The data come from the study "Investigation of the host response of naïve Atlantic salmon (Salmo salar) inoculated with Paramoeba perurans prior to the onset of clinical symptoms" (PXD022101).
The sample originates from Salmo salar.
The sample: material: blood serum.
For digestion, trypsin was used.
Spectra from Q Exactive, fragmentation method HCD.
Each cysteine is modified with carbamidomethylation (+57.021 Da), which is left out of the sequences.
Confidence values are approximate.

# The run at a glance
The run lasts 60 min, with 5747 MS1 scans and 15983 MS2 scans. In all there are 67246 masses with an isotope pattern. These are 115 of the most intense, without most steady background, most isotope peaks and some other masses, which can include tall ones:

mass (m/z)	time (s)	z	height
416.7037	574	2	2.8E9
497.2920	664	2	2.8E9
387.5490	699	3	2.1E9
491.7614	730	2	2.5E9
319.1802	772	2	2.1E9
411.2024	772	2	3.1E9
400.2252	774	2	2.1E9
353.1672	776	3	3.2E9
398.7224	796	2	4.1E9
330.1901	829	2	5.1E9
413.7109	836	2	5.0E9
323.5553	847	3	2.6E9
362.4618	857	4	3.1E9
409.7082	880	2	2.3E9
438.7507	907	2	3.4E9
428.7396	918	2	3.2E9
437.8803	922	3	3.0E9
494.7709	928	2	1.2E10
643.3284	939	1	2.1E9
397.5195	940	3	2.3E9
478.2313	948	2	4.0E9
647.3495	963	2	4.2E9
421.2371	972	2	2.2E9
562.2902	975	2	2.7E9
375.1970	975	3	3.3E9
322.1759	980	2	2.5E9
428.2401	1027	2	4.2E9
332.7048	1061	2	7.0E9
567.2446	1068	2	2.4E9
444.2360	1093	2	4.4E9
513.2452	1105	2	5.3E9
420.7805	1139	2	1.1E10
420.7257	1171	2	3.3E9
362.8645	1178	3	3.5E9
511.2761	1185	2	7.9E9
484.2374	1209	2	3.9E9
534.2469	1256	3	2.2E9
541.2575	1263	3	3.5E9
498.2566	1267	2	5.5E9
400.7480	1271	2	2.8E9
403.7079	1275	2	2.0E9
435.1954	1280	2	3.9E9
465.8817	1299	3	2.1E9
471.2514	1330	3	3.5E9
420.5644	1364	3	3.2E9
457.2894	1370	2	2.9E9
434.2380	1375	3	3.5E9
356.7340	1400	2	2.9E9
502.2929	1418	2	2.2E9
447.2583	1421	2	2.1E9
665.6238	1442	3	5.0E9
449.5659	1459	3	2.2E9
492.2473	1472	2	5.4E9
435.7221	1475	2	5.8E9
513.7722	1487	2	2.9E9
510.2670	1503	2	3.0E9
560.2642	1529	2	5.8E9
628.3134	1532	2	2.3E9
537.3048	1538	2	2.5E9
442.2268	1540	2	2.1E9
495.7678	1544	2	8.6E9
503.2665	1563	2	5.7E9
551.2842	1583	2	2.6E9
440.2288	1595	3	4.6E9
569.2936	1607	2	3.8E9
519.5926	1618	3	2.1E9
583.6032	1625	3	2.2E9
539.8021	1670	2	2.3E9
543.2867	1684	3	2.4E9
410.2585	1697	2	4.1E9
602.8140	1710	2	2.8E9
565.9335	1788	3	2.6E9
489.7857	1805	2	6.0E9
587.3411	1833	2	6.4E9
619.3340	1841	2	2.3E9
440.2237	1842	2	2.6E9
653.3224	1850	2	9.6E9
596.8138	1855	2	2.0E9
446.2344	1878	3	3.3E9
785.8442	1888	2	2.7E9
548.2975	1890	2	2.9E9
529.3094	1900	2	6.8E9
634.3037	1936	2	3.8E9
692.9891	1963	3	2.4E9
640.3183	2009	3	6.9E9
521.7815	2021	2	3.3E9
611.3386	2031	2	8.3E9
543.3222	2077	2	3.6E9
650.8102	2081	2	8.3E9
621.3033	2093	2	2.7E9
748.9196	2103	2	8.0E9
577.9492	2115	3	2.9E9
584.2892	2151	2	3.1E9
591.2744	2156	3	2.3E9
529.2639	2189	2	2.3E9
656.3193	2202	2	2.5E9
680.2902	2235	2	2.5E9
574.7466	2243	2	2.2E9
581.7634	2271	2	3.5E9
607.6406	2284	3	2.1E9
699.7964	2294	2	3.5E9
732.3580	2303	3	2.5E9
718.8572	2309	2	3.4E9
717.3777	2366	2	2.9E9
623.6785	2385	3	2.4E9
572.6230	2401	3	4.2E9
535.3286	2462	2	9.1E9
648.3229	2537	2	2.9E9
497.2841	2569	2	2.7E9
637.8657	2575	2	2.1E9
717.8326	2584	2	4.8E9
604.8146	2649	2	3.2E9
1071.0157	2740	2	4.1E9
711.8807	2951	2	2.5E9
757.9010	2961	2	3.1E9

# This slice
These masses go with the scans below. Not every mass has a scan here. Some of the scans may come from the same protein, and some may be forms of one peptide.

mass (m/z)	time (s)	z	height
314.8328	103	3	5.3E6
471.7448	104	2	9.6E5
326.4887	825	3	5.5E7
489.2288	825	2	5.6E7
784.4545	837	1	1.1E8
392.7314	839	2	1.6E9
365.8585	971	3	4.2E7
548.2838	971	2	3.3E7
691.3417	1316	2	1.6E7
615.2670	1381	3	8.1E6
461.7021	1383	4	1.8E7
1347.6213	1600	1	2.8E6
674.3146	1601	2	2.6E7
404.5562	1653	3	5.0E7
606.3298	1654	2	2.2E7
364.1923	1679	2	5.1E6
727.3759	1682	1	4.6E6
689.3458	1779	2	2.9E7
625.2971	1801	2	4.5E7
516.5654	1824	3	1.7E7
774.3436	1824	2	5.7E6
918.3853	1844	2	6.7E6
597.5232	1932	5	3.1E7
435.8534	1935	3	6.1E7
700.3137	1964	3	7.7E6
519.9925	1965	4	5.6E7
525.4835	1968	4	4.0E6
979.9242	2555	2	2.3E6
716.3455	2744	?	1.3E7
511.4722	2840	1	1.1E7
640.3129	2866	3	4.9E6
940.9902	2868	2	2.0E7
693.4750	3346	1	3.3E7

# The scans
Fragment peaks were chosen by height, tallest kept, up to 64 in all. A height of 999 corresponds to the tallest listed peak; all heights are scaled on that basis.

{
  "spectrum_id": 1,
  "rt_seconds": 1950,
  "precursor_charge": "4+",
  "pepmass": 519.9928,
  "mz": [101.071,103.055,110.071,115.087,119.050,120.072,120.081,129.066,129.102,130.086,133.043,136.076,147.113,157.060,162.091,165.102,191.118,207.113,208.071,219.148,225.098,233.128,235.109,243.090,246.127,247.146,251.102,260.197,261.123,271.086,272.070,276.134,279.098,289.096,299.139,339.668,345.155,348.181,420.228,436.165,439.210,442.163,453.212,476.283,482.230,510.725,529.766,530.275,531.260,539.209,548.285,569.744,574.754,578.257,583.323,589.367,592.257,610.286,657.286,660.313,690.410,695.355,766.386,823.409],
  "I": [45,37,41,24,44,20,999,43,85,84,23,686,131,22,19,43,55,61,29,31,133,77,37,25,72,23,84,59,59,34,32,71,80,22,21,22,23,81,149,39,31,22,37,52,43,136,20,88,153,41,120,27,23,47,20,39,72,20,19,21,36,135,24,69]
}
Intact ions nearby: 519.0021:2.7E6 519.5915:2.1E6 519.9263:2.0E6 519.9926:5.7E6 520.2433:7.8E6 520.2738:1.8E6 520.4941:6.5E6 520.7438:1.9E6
First choice: SHKEPYYDYAGAFQCLK (0.99)
Peak labels:
imm(Q): 101.071
imm(H): 110.071
imm(F): 120.081
internal AG: 129.066
y1-H2O: 129.102
y1-NH3: 130.086
imm(C(cam)): 133.043
imm(Y): 136.076
y1: 147.113
internal YA-CO: 207.113
b2: 225.098
internal PY-CO: 233.128
internal YA: 235.109
internal YD-CO: 251.102
y2: 260.197
internal PY: 261.123
internal FQ: 276.134
internal YD: 279.098
internal QC: 289.096
y5-NH3^2: 339.668
y5^2: 348.181
y3: 420.228
internal FQC: 436.165
y8-NH3^2: 439.210
internal YYD: 442.163
b7^2: 453.212
b8^2: 510.725
y4-H2O: 530.275
y4-NH3: 531.260
y4: 548.285
y10-NH3^2: 578.257
b9^2: 592.257
y5: 695.355
y6: 766.386
y7: 823.409

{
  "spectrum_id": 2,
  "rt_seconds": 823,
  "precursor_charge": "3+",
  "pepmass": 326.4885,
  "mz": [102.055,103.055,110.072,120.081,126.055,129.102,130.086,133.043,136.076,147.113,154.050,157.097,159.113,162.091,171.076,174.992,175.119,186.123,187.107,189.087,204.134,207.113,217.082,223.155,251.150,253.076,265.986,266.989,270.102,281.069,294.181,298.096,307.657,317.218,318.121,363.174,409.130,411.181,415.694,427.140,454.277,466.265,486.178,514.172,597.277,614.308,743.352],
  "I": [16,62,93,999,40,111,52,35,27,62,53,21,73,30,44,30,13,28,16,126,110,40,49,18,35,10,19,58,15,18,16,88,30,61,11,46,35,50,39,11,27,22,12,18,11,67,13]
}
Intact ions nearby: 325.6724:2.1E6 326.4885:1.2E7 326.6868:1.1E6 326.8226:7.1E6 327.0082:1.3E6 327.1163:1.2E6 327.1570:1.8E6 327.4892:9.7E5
First choice: FSECHLGK (0.99)
Peak labels:
imm(E): 102.055
imm(H): 110.072
imm(F): 120.081
y1-H2O: 129.102
y1-NH3: 130.086
imm(C(cam)): 133.043
y1: 147.113
y3^2: 159.113
y2-H2O: 186.123
y2-NH3: 187.107
internal SE-CO: 189.087
y2: 204.134
a2: 207.113
internal SE: 217.082
internal HL-CO: 223.155
internal HL: 251.150
internal CH-CO: 270.102
internal CH: 298.096
y5^2: 307.657
y3: 317.218
y6-H2O^2: 363.174
internal ECH-H2O: 409.130
internal CHL: 411.181
y7^2: 415.694
internal ECH: 427.140
y4: 454.277
internal SECH: 514.172
y5-NH3: 597.277
y5: 614.308
y6: 743.352

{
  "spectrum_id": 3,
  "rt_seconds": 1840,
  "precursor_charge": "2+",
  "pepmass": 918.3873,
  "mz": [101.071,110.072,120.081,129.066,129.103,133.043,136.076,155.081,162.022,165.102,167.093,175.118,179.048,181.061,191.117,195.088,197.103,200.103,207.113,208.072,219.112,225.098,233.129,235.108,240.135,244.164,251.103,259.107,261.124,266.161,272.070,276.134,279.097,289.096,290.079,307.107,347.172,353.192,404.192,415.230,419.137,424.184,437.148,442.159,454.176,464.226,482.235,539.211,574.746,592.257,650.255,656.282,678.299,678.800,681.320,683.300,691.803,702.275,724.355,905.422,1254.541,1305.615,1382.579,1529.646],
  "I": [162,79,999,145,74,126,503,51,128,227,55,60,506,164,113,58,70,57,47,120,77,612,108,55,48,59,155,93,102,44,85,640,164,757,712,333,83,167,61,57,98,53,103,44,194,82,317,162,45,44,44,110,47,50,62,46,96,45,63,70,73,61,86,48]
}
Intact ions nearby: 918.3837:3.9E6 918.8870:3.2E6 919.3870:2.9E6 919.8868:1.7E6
Compared with scan 1, the neutral mass is about 241.18 Da lighter. The peaks in common include scan 1's b2 and b9^2. Moved by the same mass: scan 1's y3 to 179.048 (y1 here), y4 to 307.107 (y2 here), y5 to 454.176 (y3 here).
First choice: SHKEPYYDYAGAFQC (0.99)
Peak labels:
imm(Q): 101.071
imm(H): 110.072
imm(F): 120.081
internal AG: 129.066
imm(C(cam)): 133.043
imm(Y): 136.076
y1: 179.048
internal AF-CO: 191.117
a2: 197.103
internal AGA: 200.103
internal YA-CO: 207.113
internal AF: 219.112
b2: 225.098
internal PY-CO: 233.129
internal YA: 235.108
internal YD-CO: 251.103
internal PY: 261.124
internal HK: 266.161
internal FQ: 276.134
internal YD: 279.097
y2-H2O: 289.096
y2-NH3: 290.079
y2: 307.107
internal AFQ: 347.172
b3: 353.192
internal GAFQ: 404.192
internal PYY: 424.184
y3-NH3: 437.148
internal YYD: 442.159
y3: 454.176
b4-H2O: 464.226
b4: 482.235
internal PYYD: 539.211
b9^2: 592.257
b11^2: 656.282
b12^2: 691.803
internal PYYDY: 702.275
b7: 905.422
b10: 1254.541

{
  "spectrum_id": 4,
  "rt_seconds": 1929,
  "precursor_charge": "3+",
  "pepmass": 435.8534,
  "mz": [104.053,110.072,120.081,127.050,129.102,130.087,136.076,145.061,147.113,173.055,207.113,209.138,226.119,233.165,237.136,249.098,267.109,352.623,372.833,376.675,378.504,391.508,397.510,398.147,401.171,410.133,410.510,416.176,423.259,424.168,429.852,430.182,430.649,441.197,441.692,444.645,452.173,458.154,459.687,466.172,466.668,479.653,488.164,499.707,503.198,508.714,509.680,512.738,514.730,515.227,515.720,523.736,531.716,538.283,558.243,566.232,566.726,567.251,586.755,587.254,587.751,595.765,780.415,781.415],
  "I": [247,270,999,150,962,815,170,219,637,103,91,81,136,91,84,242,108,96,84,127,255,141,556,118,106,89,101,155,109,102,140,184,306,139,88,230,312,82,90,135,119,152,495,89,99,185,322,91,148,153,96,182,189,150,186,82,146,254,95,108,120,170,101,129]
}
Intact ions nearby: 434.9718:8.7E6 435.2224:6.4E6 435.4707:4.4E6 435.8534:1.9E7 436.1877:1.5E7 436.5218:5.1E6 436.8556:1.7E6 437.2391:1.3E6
First choice: DGSFECIQAIK, carrying a calcium ion in place of two protons (+37.947 Da) at an undetermined site (0.30)
Peak labels:
imm(F): 120.081
y1-H2O: 129.102
y1-NH3: 130.087
a2: 145.061
y1: 147.113
b2: 173.055
y9^3: 378.504
y10^3: 397.510
parent-H2O^3: 429.852
parent-NH3^3: 430.182
y7-H2O^2: 441.197
y7-NH3^2: 441.692
y8-H2O^2: 514.730
y8-NH3^2: 515.227
y8^2: 523.736
y9-H2O^2: 558.243
y9^2: 567.251
y10-H2O^2: 586.755
y10-NH3^2: 587.254
y10-NH3^2 M+1: 587.751
y10^2: 595.765

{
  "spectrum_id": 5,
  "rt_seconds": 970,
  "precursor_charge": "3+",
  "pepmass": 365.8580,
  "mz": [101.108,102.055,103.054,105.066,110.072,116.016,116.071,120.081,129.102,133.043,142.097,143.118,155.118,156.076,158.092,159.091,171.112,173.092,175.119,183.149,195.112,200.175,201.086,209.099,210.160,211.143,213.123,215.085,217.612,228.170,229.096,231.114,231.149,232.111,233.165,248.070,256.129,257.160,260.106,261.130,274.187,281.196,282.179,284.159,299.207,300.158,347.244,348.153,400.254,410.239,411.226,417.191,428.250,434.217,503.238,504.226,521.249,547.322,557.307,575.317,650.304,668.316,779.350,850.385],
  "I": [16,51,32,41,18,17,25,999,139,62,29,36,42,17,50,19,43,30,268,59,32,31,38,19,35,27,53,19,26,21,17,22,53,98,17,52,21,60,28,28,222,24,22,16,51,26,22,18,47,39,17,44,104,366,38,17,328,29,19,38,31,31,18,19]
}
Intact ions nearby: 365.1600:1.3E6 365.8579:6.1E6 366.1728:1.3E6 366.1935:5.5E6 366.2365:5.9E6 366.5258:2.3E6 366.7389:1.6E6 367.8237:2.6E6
First choice: KVAEFSCVR (0.99)
Peak labels:
a1: 101.108
imm(E): 102.055
imm(F): 120.081
imm(C(cam)): 133.043
internal VA-CO: 143.118
y1-NH3: 158.092
internal VA: 171.112
internal AE-CO: 173.092
y1: 175.119
a2: 200.175
internal AE: 201.086
y3-NH3^2: 209.099
b2-H2O: 210.160
b2-NH3: 211.143
y3^2: 217.612
b2: 228.170
internal CV-CO: 232.111
internal SC: 248.070
y2-NH3: 257.160
internal CV: 260.106
y4^2: 261.130
y2: 274.187
b3-H2O: 281.196
b3-NH3: 282.179
b3: 299.207
internal AEF: 348.153
a4: 400.254
b4-H2O: 410.239
b4-NH3: 411.226
y3-NH3: 417.191
b4: 428.250
y3: 434.217
y4-H2O: 503.238
y4-NH3: 504.226
y4: 521.249
a5: 547.322
b5-H2O: 557.307
b5: 575.317
y5-H2O: 650.304
y5: 668.316
y6-H2O: 779.350
y7-H2O: 850.385

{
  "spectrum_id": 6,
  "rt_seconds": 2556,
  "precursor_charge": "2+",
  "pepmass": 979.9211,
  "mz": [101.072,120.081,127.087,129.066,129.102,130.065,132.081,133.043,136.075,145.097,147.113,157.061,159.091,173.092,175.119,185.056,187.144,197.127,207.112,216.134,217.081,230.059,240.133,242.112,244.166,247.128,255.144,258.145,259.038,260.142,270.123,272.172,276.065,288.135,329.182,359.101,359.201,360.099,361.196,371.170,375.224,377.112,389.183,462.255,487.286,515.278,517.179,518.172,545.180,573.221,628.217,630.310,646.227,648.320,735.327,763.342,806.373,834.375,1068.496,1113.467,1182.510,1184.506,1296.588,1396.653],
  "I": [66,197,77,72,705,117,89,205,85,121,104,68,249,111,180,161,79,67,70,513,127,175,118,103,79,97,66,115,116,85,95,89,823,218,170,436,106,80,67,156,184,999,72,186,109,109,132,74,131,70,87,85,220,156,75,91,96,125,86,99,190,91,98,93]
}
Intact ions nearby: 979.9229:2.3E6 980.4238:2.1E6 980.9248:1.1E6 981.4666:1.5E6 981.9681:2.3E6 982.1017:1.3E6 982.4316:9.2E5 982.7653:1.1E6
First choice: CDTWTINSFADGESKID (0.99)
Peak labels:
imm(F): 120.081
a1: 133.043
imm(W): 159.091
internal SK: 216.134
internal DT: 217.081
y2: 247.128
internal TW-H2O: 270.123
b2: 276.065
internal TW: 288.135
internal TIN: 329.182
b3-H2O: 359.101
internal TWT-H2O: 371.170
y3: 375.224
b3: 377.112
internal TWT: 389.183
y4: 462.255
b4-H2O: 545.180
y6-H2O: 630.310
b5-H2O: 646.227
y6: 648.320
y7: 763.342
y8: 834.375
y10: 1068.496
y11: 1182.510
y13: 1396.653

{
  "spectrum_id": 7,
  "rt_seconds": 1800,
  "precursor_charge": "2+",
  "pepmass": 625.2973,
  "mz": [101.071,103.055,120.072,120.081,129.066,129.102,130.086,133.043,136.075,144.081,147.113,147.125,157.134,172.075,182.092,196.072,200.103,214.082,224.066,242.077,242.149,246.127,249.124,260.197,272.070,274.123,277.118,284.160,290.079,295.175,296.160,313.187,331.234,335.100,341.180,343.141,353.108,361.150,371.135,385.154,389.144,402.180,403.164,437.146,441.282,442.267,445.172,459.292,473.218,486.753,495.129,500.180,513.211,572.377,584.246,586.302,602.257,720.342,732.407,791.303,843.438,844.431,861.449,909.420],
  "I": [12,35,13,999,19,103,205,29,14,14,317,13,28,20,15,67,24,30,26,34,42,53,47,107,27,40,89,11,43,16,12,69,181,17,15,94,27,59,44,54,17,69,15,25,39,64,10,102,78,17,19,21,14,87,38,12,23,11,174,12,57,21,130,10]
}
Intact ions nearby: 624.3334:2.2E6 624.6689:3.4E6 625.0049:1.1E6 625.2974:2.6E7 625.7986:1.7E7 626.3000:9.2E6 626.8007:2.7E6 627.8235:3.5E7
First choice: D(-h2o)GSFECIQAIK (0.60); DGS(-h2o)FECIQAIK (0.25)
Same sequence; the site is what is uncertain.
Peak labels, taking the likeliest candidate:
imm(Q): 101.071
imm(F): 120.081
y1-H2O: 129.102
y1-NH3: 130.086
imm(C(cam)): 133.043
y1: 147.113
internal QA: 200.103
a3: 214.082
b3-H2O: 224.066
b3: 242.077
internal IQ: 242.149
internal CI-CO: 246.127
internal FE-CO: 249.124
y2: 260.197
internal EC-H2O: 272.070
internal CI: 274.123
internal FE: 277.118
internal EC: 290.079
internal IQA: 313.187
y3: 331.234
a4: 361.150
b4-H2O: 371.135
internal ECI-H2O: 385.154
b4: 389.144
internal CIQ: 402.180
internal ECI: 403.164
internal FEC: 437.146
y4-H2O: 441.282
y4-NH3: 442.267
y4: 459.292
internal CIQA: 473.218
b5-H2O: 500.180
y5: 572.377
y6: 732.407
b7: 791.303
y7-H2O: 843.438
y7-NH3: 844.431
y7: 861.449

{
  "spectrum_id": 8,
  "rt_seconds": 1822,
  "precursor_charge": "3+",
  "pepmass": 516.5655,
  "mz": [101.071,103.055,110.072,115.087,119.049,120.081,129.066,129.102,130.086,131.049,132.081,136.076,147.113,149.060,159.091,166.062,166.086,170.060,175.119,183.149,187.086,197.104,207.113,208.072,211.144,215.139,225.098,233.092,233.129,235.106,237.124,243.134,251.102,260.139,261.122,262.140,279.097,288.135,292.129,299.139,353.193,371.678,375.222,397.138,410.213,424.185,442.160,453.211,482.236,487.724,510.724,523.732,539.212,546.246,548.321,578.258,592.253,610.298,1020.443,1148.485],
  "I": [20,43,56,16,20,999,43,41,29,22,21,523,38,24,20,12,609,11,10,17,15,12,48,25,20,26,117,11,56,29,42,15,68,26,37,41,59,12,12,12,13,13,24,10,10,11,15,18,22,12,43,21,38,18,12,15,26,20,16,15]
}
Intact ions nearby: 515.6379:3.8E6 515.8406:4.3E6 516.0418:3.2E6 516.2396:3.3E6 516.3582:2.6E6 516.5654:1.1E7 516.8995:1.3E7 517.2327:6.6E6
Against scan 3, this peptide measures about 288.09 Da lighter. Recurring here: that scan's b2, b3, b4 and b9^2. Moved by the same mass: scan 3's y3 to 166.086 (y1 here).
First choice: SHKEPYYDYAGAF (0.99)
Peak labels:
internal AG-CO: 101.071
imm(H): 110.072
imm(F): 120.081
internal AG: 129.066
imm(Y): 136.076
y1: 166.086
a2: 197.104
internal YA-CO: 207.113
b2: 225.098
internal PY-CO: 233.129
internal YA: 235.106
y2: 237.124
internal YD-CO: 251.102
internal PY: 261.122
internal YD: 279.097
internal YAG: 292.129
b3: 353.193
b6^2: 371.678
internal PYY: 424.185
internal YYD: 442.160
b7^2: 453.211
b4: 482.236
b8^2: 510.724
internal PYYD: 539.212
b9^2: 592.253
b8: 1020.443

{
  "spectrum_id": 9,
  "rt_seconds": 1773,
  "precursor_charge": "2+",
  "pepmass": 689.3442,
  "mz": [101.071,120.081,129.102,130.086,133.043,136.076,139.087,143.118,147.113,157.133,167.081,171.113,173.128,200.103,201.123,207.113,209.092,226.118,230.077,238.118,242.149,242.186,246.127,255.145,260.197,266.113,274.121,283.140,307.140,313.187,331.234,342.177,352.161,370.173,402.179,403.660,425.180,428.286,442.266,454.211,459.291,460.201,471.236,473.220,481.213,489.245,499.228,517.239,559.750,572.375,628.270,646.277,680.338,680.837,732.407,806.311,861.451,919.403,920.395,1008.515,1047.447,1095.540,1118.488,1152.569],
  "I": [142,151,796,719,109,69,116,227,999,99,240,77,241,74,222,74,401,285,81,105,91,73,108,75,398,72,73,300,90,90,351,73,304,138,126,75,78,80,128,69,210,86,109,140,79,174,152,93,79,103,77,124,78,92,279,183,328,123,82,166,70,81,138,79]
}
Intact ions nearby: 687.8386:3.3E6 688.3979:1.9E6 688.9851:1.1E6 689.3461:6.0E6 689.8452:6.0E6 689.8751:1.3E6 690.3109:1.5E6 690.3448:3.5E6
First choice: KD(-h2o)GSFECIQAIK (0.90)
Peak labels:
imm(Q): 101.071
imm(F): 120.081
y1-H2O: 129.102
y1-NH3: 130.086
imm(C(cam)): 133.043
y1: 147.113
internal QA: 200.103
b2-NH3: 209.092
b2: 226.118
internal IQ: 242.149
y2-H2O: 242.186
internal CI-CO: 246.127
a3: 255.145
y2: 260.197
b3-NH3: 266.113
internal CI: 274.121
b3: 283.140
internal IQA: 313.187
y3: 331.234
a4: 342.177
b4-H2O: 352.161
b4: 370.173
internal CIQ: 402.179
b7^2: 403.660
y4-NH3: 442.266
y4: 459.291
b8^2: 460.201
internal CIQA: 473.220
a5: 489.245
b5-H2O: 499.228
b5: 517.239
b10^2: 559.750
y5: 572.375
b6-H2O: 628.270
b6: 646.277
parent-H2O^2: 680.338
parent-NH3^2: 680.837
y6: 732.407
b7: 806.311
y7: 861.451
b8: 919.403
y8: 1008.515
b9: 1047.447
y9: 1095.540
b10: 1118.488
y10: 1152.569

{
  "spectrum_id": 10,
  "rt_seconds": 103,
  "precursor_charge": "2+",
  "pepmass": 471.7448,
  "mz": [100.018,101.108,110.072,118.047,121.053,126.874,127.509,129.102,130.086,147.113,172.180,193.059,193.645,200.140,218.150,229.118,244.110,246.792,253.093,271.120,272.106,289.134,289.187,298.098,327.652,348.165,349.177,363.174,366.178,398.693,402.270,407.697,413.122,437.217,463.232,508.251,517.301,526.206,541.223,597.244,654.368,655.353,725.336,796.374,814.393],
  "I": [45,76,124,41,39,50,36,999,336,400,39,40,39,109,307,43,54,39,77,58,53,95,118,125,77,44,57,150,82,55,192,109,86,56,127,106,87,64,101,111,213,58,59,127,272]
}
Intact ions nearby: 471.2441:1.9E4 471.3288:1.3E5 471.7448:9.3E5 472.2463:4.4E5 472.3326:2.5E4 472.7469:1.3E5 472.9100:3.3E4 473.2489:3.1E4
First choice: KCHDLAAK (0.99)
Peak labels:
a1: 101.108
imm(H): 110.072
y1-H2O: 129.102
y1-NH3: 130.086
y1: 147.113
y2-H2O: 200.140
y2: 218.150
internal DL: 229.118
internal HD: 253.093
b2-H2O: 271.120
b2-NH3: 272.106
b2: 289.134
y3: 289.187
internal CH: 298.098
b5^2: 327.652
b6^2: 363.174
internal HDL: 366.178
b7^2: 398.693
y4: 402.270
y7^2: 407.697
internal CHD: 413.122
internal HDLA: 437.217
parent-NH3^2: 463.232
y5: 517.301
internal CHDL: 526.206
b4: 541.223
y6: 654.368
b6: 725.336
b7: 796.374
y7: 814.393

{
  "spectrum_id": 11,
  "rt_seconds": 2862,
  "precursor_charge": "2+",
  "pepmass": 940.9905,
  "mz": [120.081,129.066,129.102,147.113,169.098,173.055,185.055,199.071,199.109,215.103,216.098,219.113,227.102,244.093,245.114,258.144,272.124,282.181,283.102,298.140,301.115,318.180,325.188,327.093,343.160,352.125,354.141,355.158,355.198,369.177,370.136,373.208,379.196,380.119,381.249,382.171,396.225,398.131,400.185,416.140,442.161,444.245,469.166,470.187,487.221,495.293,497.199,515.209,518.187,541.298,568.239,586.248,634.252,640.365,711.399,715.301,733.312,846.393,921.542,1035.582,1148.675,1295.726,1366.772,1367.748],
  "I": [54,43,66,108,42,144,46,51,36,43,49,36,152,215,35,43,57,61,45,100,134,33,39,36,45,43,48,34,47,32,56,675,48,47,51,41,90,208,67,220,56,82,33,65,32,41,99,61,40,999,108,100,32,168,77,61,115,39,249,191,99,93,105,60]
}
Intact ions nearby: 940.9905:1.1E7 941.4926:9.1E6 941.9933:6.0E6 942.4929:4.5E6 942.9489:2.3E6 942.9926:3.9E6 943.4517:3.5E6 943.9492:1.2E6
First choice: DGAGDVAFINPLAVPAPEK (0.99)
Peak labels:
imm(F): 120.081
internal GA: 129.066
y1-H2O: 129.102
y1: 147.113
internal PA: 169.098
b2: 173.055
internal PE-CO: 199.109
internal DV: 215.103
a3: 216.098
internal AF: 219.113
internal PE: 227.102
b3: 244.093
y2-H2O: 258.144
internal GDV: 272.124
internal PLA: 282.181
b4-H2O: 283.102
internal APE: 298.140
b4: 301.115
internal VAF: 318.180
internal INP: 325.188
internal AGDV: 343.160
y3-H2O: 355.198
y3: 373.208
internal PLAV: 381.249
internal NPLA: 396.225
b5-H2O: 398.131
b5: 416.140
y4: 444.245
b6-H2O: 497.199
b6: 515.209
y5: 541.298
b7-H2O: 568.239
b7: 586.248
y6: 640.365
y7: 711.399
b8-H2O: 715.301
b8: 733.312
b9: 846.393
y9: 921.542
y10: 1035.582
y11: 1148.675
y12: 1295.726
y13: 1366.772

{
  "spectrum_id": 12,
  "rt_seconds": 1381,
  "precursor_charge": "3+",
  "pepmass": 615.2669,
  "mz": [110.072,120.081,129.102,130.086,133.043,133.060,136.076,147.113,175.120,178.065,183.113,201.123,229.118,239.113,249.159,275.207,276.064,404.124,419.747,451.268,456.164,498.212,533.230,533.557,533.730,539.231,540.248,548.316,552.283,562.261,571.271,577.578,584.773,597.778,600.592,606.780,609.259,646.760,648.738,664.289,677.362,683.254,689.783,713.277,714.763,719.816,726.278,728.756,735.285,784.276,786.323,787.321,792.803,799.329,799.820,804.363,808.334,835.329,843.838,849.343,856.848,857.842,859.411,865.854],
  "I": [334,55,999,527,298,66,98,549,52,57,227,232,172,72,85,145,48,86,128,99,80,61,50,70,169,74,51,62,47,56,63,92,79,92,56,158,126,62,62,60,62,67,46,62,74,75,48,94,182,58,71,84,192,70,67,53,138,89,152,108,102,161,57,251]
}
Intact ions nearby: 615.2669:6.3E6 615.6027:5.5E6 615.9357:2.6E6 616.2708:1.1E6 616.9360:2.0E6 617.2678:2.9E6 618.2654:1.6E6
First choice: IDCQDAPTVEECIKK and a calcium ion in place of two protons (+37.947 Da), position not fixed by the fragments (0.90)
Peak labels:
y1-H2O: 129.102
y1-NH3: 130.086
imm(C(cam)): 133.043
y1: 147.113
a2: 201.123
b2: 229.118
y2: 275.207
internal DCQ: 404.124
y13^3: 539.231
y4: 548.316
y9-H2O^2: 562.261
y9^2: 571.271
y10-H2O^2: 597.778
y10^2: 606.780
parent-H2O^3: 609.259
y11^2: 664.289
y5: 677.362
y12-NH3^2: 719.816
y13-H2O^2: 799.329
y13-NH3^2: 799.820
y13^2: 808.334
b14^2: 849.343
y14-H2O^2: 856.848
y14^2: 865.854

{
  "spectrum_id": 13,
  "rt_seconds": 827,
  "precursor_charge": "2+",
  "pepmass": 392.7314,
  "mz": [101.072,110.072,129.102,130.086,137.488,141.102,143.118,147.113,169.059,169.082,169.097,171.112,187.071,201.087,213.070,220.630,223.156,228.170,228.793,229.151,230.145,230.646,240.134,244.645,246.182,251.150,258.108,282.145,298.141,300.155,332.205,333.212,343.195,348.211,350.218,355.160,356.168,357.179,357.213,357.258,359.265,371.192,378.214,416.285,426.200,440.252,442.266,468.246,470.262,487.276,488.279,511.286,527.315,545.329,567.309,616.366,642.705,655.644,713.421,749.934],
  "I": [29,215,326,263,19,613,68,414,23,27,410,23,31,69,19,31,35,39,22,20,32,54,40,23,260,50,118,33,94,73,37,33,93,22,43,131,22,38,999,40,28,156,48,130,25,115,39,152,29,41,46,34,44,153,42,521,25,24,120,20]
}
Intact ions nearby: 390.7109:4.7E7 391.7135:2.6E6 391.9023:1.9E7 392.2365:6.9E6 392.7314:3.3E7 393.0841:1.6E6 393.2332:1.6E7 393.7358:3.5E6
First choice: APAEGIVK (0.99)
Peak labels:
y1-H2O: 129.102
y1-NH3: 130.086
a2: 141.102
internal GI-CO: 143.118
y1: 147.113
internal EG-H2O: 169.059
b2: 169.097
internal GI: 171.112
internal EG: 187.071
internal AE: 201.087
y2-H2O: 228.170
b3: 240.134
y2: 246.182
internal AEG: 258.108
internal EGI-H2O: 282.145
internal PAE: 298.141
internal EGI: 300.155
y7-H2O^2: 348.211
internal PAEG: 355.160
y7^2: 357.213
y3: 359.265
internal AEGI: 371.192
y4: 416.285
b5: 426.200
internal PAEGI: 468.246
y5-H2O: 527.315
y5: 545.329
internal PAEGIV: 567.309
y6: 616.366
y7: 713.421

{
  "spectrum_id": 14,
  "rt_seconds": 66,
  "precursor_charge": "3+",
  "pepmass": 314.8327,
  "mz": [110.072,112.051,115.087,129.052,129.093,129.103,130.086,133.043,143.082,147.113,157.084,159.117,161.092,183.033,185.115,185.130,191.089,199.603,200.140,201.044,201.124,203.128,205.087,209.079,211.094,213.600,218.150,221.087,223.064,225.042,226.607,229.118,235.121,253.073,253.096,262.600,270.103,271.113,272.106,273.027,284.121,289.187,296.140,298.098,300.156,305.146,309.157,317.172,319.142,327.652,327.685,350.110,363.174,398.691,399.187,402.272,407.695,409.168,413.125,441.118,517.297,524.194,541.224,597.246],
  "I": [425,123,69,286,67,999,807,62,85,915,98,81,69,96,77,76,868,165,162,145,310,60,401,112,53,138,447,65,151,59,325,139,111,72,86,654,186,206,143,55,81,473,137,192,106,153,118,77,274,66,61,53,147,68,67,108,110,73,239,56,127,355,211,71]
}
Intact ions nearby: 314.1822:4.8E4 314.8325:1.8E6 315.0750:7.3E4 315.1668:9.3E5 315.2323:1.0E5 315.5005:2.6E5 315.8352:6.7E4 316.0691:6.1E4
The same neutral mass as scan 10, in a different charge state. The peaks in common include scan 10's b6^2, b7^2, y1, y2, y3, y4, y5 and y7^2.
First choice: KCHDLAAK (0.99)
Peak labels:
imm(H): 110.072
internal AA-CO: 115.087
y1-H2O: 129.103
y1-NH3: 130.086
imm(C(cam)): 133.043
internal AA: 143.082
y1: 147.113
internal LA: 185.130
y2-H2O: 200.140
y2-NH3: 201.124
b3-NH3^2: 205.087
b3^2: 213.600
y2: 218.150
internal DL: 229.118
b4-NH3^2: 262.600
internal CH-CO: 270.103
b4^2: 271.113
b2-NH3: 272.106
y3: 289.187
internal CH: 298.098
internal DLA: 300.156
parent-NH3^3: 309.157
b5-NH3^2: 319.142
b5^2: 327.652
y6^2: 327.685
b6^2: 363.174
b7^2: 398.691
y7-NH3^2: 399.187
y4: 402.272
y7^2: 407.695
b3-NH3: 409.168
internal CHD: 413.125
y5: 517.297
b4-NH3: 524.194
b4: 541.224

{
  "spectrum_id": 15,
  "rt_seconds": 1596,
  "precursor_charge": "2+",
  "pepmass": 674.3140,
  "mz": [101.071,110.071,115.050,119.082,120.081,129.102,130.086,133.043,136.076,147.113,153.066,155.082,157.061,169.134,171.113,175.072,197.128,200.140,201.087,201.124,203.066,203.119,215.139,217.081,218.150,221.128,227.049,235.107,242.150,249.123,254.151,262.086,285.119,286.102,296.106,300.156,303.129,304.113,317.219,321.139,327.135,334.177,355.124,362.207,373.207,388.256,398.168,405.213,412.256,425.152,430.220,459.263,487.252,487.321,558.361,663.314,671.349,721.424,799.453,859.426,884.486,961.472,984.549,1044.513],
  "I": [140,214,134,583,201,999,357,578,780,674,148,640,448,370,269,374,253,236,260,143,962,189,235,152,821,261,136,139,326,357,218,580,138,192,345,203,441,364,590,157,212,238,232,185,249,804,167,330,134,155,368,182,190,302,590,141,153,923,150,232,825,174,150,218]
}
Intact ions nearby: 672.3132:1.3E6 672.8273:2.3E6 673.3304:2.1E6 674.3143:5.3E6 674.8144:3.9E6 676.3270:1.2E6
First choice: SDTCYYAVAVAK (0.99)
Peak labels:
y1-H2O: 129.102
y1-NH3: 130.086
imm(C(cam)): 133.043
imm(Y): 136.076
y1: 147.113
internal AV: 171.113
a2: 175.072
y2-H2O: 200.140
y2-NH3: 201.124
b2: 203.066
internal DT: 217.081
y2: 218.150
internal YA: 235.107
internal AVA: 242.150
internal TC: 262.086
b3-H2O: 286.102
b3: 304.113
y3: 317.219
internal YY: 327.135
internal YAV: 334.177
y4: 388.256
internal YYA: 398.168
internal YAVA: 405.213
internal TCY: 425.152
y5: 487.321
y6: 558.361
y7: 721.424
y8: 884.486
y9: 1044.513

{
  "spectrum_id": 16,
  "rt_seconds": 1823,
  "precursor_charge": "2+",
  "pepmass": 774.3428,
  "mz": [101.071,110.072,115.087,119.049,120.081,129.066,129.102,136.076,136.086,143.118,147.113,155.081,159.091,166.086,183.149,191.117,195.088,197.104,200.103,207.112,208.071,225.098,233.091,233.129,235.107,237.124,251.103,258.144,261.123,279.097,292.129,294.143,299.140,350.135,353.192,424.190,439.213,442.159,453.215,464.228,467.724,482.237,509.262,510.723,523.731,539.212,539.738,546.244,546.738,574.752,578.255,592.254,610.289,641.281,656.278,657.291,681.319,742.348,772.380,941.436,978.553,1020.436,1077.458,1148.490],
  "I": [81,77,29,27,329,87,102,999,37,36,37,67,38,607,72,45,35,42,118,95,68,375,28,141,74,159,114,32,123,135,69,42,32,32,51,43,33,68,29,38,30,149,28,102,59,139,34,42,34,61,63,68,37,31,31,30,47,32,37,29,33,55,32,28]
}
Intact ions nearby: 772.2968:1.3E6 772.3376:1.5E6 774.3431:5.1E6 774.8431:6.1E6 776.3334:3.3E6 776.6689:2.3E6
Same neutral mass as scan 8, in a different charge state and at about the same time. The peaks in common include that scan's b3, b4, b7^2, b8, b8^2, b9^2, y1 and y2.
First choice: SHKEPYYDYAGAF (0.99)
Peak labels:
internal AG-CO: 101.071
imm(H): 110.072
imm(F): 120.081
internal AG: 129.066
imm(Y): 136.076
y1: 166.086
a2: 197.104
internal AGA: 200.103
internal YA-CO: 207.112
b2: 225.098
internal PY-CO: 233.129
internal YA: 235.107
y2: 237.124
internal YD-CO: 251.103
internal KE: 258.144
internal PY: 261.123
internal YD: 279.097
internal YAG: 292.129
y3: 294.143
internal DYA: 350.135
b3: 353.192
internal YYD: 442.159
b7^2: 453.215
b4-H2O: 464.228
b4: 482.237
b8^2: 510.723
internal PYYD: 539.212
b9^2: 592.254
b11^2: 656.278
b6: 742.348
b8: 1020.436

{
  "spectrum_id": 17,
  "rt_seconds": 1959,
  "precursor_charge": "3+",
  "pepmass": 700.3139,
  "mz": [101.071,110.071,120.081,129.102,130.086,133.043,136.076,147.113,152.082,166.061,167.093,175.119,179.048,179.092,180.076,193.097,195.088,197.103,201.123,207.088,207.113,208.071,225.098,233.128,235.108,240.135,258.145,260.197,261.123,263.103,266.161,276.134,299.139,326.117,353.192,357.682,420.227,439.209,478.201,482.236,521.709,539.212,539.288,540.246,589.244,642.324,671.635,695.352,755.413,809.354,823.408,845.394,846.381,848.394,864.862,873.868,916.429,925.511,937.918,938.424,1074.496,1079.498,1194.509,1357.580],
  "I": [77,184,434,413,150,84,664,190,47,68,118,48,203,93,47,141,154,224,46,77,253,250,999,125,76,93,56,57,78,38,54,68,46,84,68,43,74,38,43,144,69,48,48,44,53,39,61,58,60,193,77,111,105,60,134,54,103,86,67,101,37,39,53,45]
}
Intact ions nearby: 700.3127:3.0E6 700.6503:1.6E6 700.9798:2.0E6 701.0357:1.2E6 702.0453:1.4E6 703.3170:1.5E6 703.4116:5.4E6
First choice: no confident match

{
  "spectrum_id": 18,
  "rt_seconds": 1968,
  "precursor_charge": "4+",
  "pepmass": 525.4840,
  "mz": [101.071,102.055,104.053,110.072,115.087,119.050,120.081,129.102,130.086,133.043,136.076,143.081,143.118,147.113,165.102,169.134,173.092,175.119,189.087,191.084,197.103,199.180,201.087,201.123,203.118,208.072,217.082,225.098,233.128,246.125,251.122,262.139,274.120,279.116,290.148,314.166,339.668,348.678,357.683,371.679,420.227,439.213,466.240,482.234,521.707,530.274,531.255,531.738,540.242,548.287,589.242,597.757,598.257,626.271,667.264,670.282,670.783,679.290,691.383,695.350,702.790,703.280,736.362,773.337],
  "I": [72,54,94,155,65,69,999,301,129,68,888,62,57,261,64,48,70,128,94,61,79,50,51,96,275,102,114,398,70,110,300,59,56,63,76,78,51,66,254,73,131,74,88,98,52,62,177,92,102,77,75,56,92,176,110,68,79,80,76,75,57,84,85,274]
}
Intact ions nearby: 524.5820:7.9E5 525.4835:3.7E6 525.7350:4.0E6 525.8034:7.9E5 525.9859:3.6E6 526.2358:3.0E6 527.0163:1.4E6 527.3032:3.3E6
Relative to scan 1, this peptide measures about 21.96 Da heavier. Recurring here: that scan's b2, y1, y3, y4 and y5. Moved by the same mass, divided by the ion's charge: that scan's b8^2 to 521.707.
First choice: SHKEPYYDYAGAFQCLK plus a sodium ion in place of a proton (+21.982 Da), site not determined (0.90)
Peak labels:
imm(Q): 101.071
imm(E): 102.055
imm(H): 110.072
imm(F): 120.081
y1-H2O: 129.102
y1-NH3: 130.086
imm(C(cam)): 133.043
imm(Y): 136.076
y1: 147.113
a2: 197.103
b2: 225.098
internal CL-CO: 246.125
internal CL: 274.120
b5^2: 290.148
y5-NH3^2: 339.668
b6^2: 371.679
y3: 420.227
y8-NH3^2: 439.213
b4: 482.234
b8^2: 521.707
y4-H2O: 530.274
y4-NH3: 531.255
y4: 548.287
y10-NH3^2: 589.242
y10^2: 597.757
b11^2: 667.264
y11-H2O^2: 670.282
y11-NH3^2: 670.783
y11^2: 679.290
y5: 695.350
b12^2: 702.790

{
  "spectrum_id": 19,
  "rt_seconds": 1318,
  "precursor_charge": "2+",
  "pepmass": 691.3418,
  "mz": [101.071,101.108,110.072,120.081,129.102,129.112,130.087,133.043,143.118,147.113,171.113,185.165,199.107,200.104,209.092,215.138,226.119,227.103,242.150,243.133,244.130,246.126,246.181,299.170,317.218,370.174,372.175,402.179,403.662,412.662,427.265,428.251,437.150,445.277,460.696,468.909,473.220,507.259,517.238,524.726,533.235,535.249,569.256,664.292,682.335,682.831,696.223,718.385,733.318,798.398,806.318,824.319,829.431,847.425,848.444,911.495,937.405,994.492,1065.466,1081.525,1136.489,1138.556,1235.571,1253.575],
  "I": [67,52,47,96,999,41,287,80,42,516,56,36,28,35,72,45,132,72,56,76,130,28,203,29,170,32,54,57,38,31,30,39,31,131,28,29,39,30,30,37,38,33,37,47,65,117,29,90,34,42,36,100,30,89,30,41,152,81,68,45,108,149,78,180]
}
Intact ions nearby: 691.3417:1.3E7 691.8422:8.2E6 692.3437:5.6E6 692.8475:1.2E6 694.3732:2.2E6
First choice: KDGSFECIQAVK (0.99)
Peak labels:
imm(Q): 101.071
a1: 101.108
imm(F): 120.081
y1-H2O: 129.102
y1-NH3: 130.087
imm(C(cam)): 133.043
internal AV-CO: 143.118
y1: 147.113
internal AV: 171.113
internal QA: 200.104
b2-H2O: 226.119
b2-NH3: 227.103
internal IQ: 242.150
b2: 244.130
y2: 246.181
internal QAV: 299.170
y3: 317.218
b4-H2O: 370.174
internal CIQ: 402.179
b7-H2O^2: 403.662
b7^2: 412.662
y4-H2O: 427.265
y4-NH3: 428.251
internal FEC: 437.150
y4: 445.277
b8-NH3^2: 460.696
b5-H2O: 517.238
b9-NH3^2: 524.726
b9^2: 533.235
b5: 535.249
b6: 664.292
parent-H2O^2: 682.335
parent-NH3^2: 682.831
y6: 718.385
b7-H2O: 806.318
b7: 824.319
y7-H2O: 829.431
y7: 847.425
b8: 937.405
y8: 994.492
b9: 1065.466
y9: 1081.525
b10: 1136.489
y10: 1138.556
b11: 1235.571
y11: 1253.575

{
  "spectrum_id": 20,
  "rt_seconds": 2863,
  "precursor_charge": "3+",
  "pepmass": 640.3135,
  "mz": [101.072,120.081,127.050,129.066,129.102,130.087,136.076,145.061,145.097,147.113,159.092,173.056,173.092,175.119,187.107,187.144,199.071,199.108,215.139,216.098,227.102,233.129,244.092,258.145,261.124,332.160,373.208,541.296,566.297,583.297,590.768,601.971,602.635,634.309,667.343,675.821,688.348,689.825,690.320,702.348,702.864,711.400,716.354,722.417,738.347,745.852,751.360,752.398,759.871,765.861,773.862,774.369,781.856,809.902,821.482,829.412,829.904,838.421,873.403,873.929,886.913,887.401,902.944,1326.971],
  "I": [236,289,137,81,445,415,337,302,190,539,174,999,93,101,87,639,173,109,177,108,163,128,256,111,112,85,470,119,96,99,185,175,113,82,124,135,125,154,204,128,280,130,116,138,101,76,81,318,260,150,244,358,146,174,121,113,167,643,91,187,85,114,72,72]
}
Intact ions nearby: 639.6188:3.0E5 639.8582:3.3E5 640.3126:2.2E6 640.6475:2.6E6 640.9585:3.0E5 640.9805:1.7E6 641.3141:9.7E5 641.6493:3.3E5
First choice: no confident match

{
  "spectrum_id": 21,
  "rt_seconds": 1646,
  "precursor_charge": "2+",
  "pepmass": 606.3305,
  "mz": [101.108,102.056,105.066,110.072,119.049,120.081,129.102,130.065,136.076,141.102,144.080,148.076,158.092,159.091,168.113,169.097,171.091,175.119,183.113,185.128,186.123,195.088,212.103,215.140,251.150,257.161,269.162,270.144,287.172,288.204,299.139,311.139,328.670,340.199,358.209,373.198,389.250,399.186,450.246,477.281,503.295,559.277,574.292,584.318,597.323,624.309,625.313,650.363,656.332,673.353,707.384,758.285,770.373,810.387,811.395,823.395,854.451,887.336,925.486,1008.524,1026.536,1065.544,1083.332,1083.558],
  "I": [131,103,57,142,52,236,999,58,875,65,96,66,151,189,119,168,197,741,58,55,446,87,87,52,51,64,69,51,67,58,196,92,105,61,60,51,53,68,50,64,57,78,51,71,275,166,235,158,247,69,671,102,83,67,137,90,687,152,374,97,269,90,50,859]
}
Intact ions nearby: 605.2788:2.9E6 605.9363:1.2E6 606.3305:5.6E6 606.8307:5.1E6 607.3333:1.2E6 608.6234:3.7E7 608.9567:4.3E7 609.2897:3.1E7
First choice: KGTAFGFNTLR (0.99)
Peak labels:
a1: 101.108
imm(F): 120.081
y1-NH3: 158.092
b2-H2O: 168.113
b2-NH3: 169.097
y1: 175.119
b2: 186.123
internal TL: 215.140
b3-H2O: 269.162
b3-NH3: 270.144
b3: 287.172
y2: 288.204
b4-H2O: 340.199
b4: 358.209
y3: 389.250
y4: 503.295
parent-H2O^2: 597.323
y5: 650.363
y6: 707.384
y7: 854.451
y8: 925.486
y9-H2O: 1008.524
y9: 1026.536
y10-H2O: 1065.544
y10: 1083.558

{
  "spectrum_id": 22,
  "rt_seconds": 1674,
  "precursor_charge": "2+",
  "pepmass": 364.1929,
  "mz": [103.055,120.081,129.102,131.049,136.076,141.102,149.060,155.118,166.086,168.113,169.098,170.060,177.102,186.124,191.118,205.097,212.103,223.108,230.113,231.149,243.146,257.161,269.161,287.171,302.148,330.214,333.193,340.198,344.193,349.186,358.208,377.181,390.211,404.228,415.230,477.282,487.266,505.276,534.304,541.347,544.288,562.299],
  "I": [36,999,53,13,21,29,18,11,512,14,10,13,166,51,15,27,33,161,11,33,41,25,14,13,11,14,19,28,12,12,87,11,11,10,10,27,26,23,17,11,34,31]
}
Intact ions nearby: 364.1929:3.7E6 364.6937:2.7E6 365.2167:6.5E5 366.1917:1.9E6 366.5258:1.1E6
Against scan 21, this peptide measures about 484.28 Da lighter. The peaks in common include that scan's b2, b3 and b4. Shifted by that mass: scan 21's y5 to 166.086 (y1 here), y6 to 223.108 (y2 here).
First choice: KGTAFGF (0.98)
Peak labels:
imm(F): 120.081
y1: 166.086
b2-H2O: 168.113
b2-NH3: 169.098
b2: 186.124
y2-H2O: 205.097
internal GTA-H2O: 212.103
y2: 223.108
internal GTA: 230.113
b3-H2O: 269.161
b3: 287.171
a4: 330.214
b4-H2O: 340.198
b4: 358.208
internal GTAF: 377.181
a5: 477.282
b5-H2O: 487.266
b5: 505.276
a6: 534.304
b6-H2O: 544.288
b6: 562.299

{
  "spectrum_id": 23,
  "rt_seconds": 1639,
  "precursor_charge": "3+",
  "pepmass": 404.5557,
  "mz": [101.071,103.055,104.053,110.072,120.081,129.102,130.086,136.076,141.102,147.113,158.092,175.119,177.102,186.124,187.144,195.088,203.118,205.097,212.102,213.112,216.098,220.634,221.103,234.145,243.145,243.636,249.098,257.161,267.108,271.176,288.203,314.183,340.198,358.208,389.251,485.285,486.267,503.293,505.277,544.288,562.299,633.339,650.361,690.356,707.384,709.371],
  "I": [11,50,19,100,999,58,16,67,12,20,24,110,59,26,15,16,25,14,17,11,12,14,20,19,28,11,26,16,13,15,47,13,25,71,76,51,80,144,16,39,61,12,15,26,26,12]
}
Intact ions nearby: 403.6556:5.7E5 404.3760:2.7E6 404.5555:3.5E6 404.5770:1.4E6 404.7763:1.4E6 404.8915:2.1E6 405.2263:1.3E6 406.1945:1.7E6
The same neutral mass as scan 21, at another charge and at about the same time. The peaks in common include scan 21's b2, b4, y1, y2, y3, y4, y5 and y6.
First choice: KGTAFGFNTLR (0.99)
Peak labels:
imm(F): 120.081
y1-NH3: 158.092
y1: 175.119
internal FG-CO: 177.102
b2: 186.124
internal FG: 205.097
internal NT: 216.098
y4-H2O^2: 243.145
y4-NH3^2: 243.636
y2-NH3: 271.176
y2: 288.203
b4-H2O: 340.198
b4: 358.208
y3: 389.251
y4-H2O: 485.285
y4-NH3: 486.267
y4: 503.293
b5: 505.277
b6-H2O: 544.288
b6: 562.299
y5-NH3: 633.339
y5: 650.361
y6-NH3: 690.356
y6: 707.384
b7: 709.371

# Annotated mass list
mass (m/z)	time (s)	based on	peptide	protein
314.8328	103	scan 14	KCHDLAAK	tf1 (or a close relative)
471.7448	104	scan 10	KCHDLAAK	tf1 (or a close relative)
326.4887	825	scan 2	FSECHLGK	a variant or close relative of tf1
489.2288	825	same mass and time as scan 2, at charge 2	FSECHLGK	a variant or close relative of tf1
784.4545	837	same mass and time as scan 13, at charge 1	APAEGIVK	tf1 (or a close relative)
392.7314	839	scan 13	APAEGIVK	tf1 (or a close relative)
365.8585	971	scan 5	KVAEFSCVR	tf1 (or a close relative)
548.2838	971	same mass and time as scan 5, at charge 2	KVAEFSCVR	tf1 (or a close relative)
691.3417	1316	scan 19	KDGSFECIQAVK	a variant or close relative of tf1
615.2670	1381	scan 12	IDCQDAPTVEECIKK + a calcium ion in place of two protons (+37.947 Da) (site open)	a variant or close relative of tf1
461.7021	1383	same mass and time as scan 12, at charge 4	IDCQDAPTVEECIKK plus a calcium ion in place of two protons (+37.947 Da), site not determined	a variant or close relative of tf1
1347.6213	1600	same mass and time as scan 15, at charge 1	SDTCYYAVAVAK	tf1 (or a close relative)
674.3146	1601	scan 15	SDTCYYAVAVAK	tf1 (or a close relative)
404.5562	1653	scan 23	KGTAFGFNTLR	a variant or close relative of tf1
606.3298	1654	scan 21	KGTAFGFNTLR	a variant or close relative of tf1
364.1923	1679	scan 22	KGTAFGF	tf1 (or a close relative)
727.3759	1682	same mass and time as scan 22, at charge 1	KGTAFGF	tf1 (or a close relative)
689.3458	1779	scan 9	KD(-h2o)GSFECIQAIK	tf1 (or a close relative)
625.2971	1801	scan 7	D(-h2o)GSFECIQAIK (site uncertain)	tf1 (or a close relative)
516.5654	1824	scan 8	SHKEPYYDYAGAF	tf1 (or a close relative)
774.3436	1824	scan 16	SHKEPYYDYAGAF	tf1 (or a close relative)
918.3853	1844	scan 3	SHKEPYYDYAGAFQC	tf1 (or a close relative)
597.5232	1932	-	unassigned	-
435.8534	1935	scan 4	DGSFECIQAIK with a calcium ion in place of two protons (+37.947 Da); the site is not settled (only a guess)	tf1 (or a close relative), if the peptide is right
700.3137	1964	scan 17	unassigned	-
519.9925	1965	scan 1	SHKEPYYDYAGAFQCLK	tf1 (or a close relative)
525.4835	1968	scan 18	SHKEPYYDYAGAFQCLK with a sodium ion in place of a proton (+21.982 Da); the site is not settled	tf1 (or a close relative)
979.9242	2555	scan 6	CDTWTINSFADGESKID	a variant or close relative of tf1
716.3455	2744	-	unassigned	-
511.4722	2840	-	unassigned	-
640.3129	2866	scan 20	unassigned	-
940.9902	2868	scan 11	DGAGDVAFINPLAVPAPEK	a variant or close relative of tf1
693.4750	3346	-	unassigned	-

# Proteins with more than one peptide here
- Scans 1, 2, 3, 5, 6, 7, 8, 9, 10, 11, 12, 13, 14, 15, 16, 18, 19, 21, 22 and 23: 16 peptides of Serotransferrin-1 (tf1, P80426) or of its close relatives. Scan 4 may belong here too.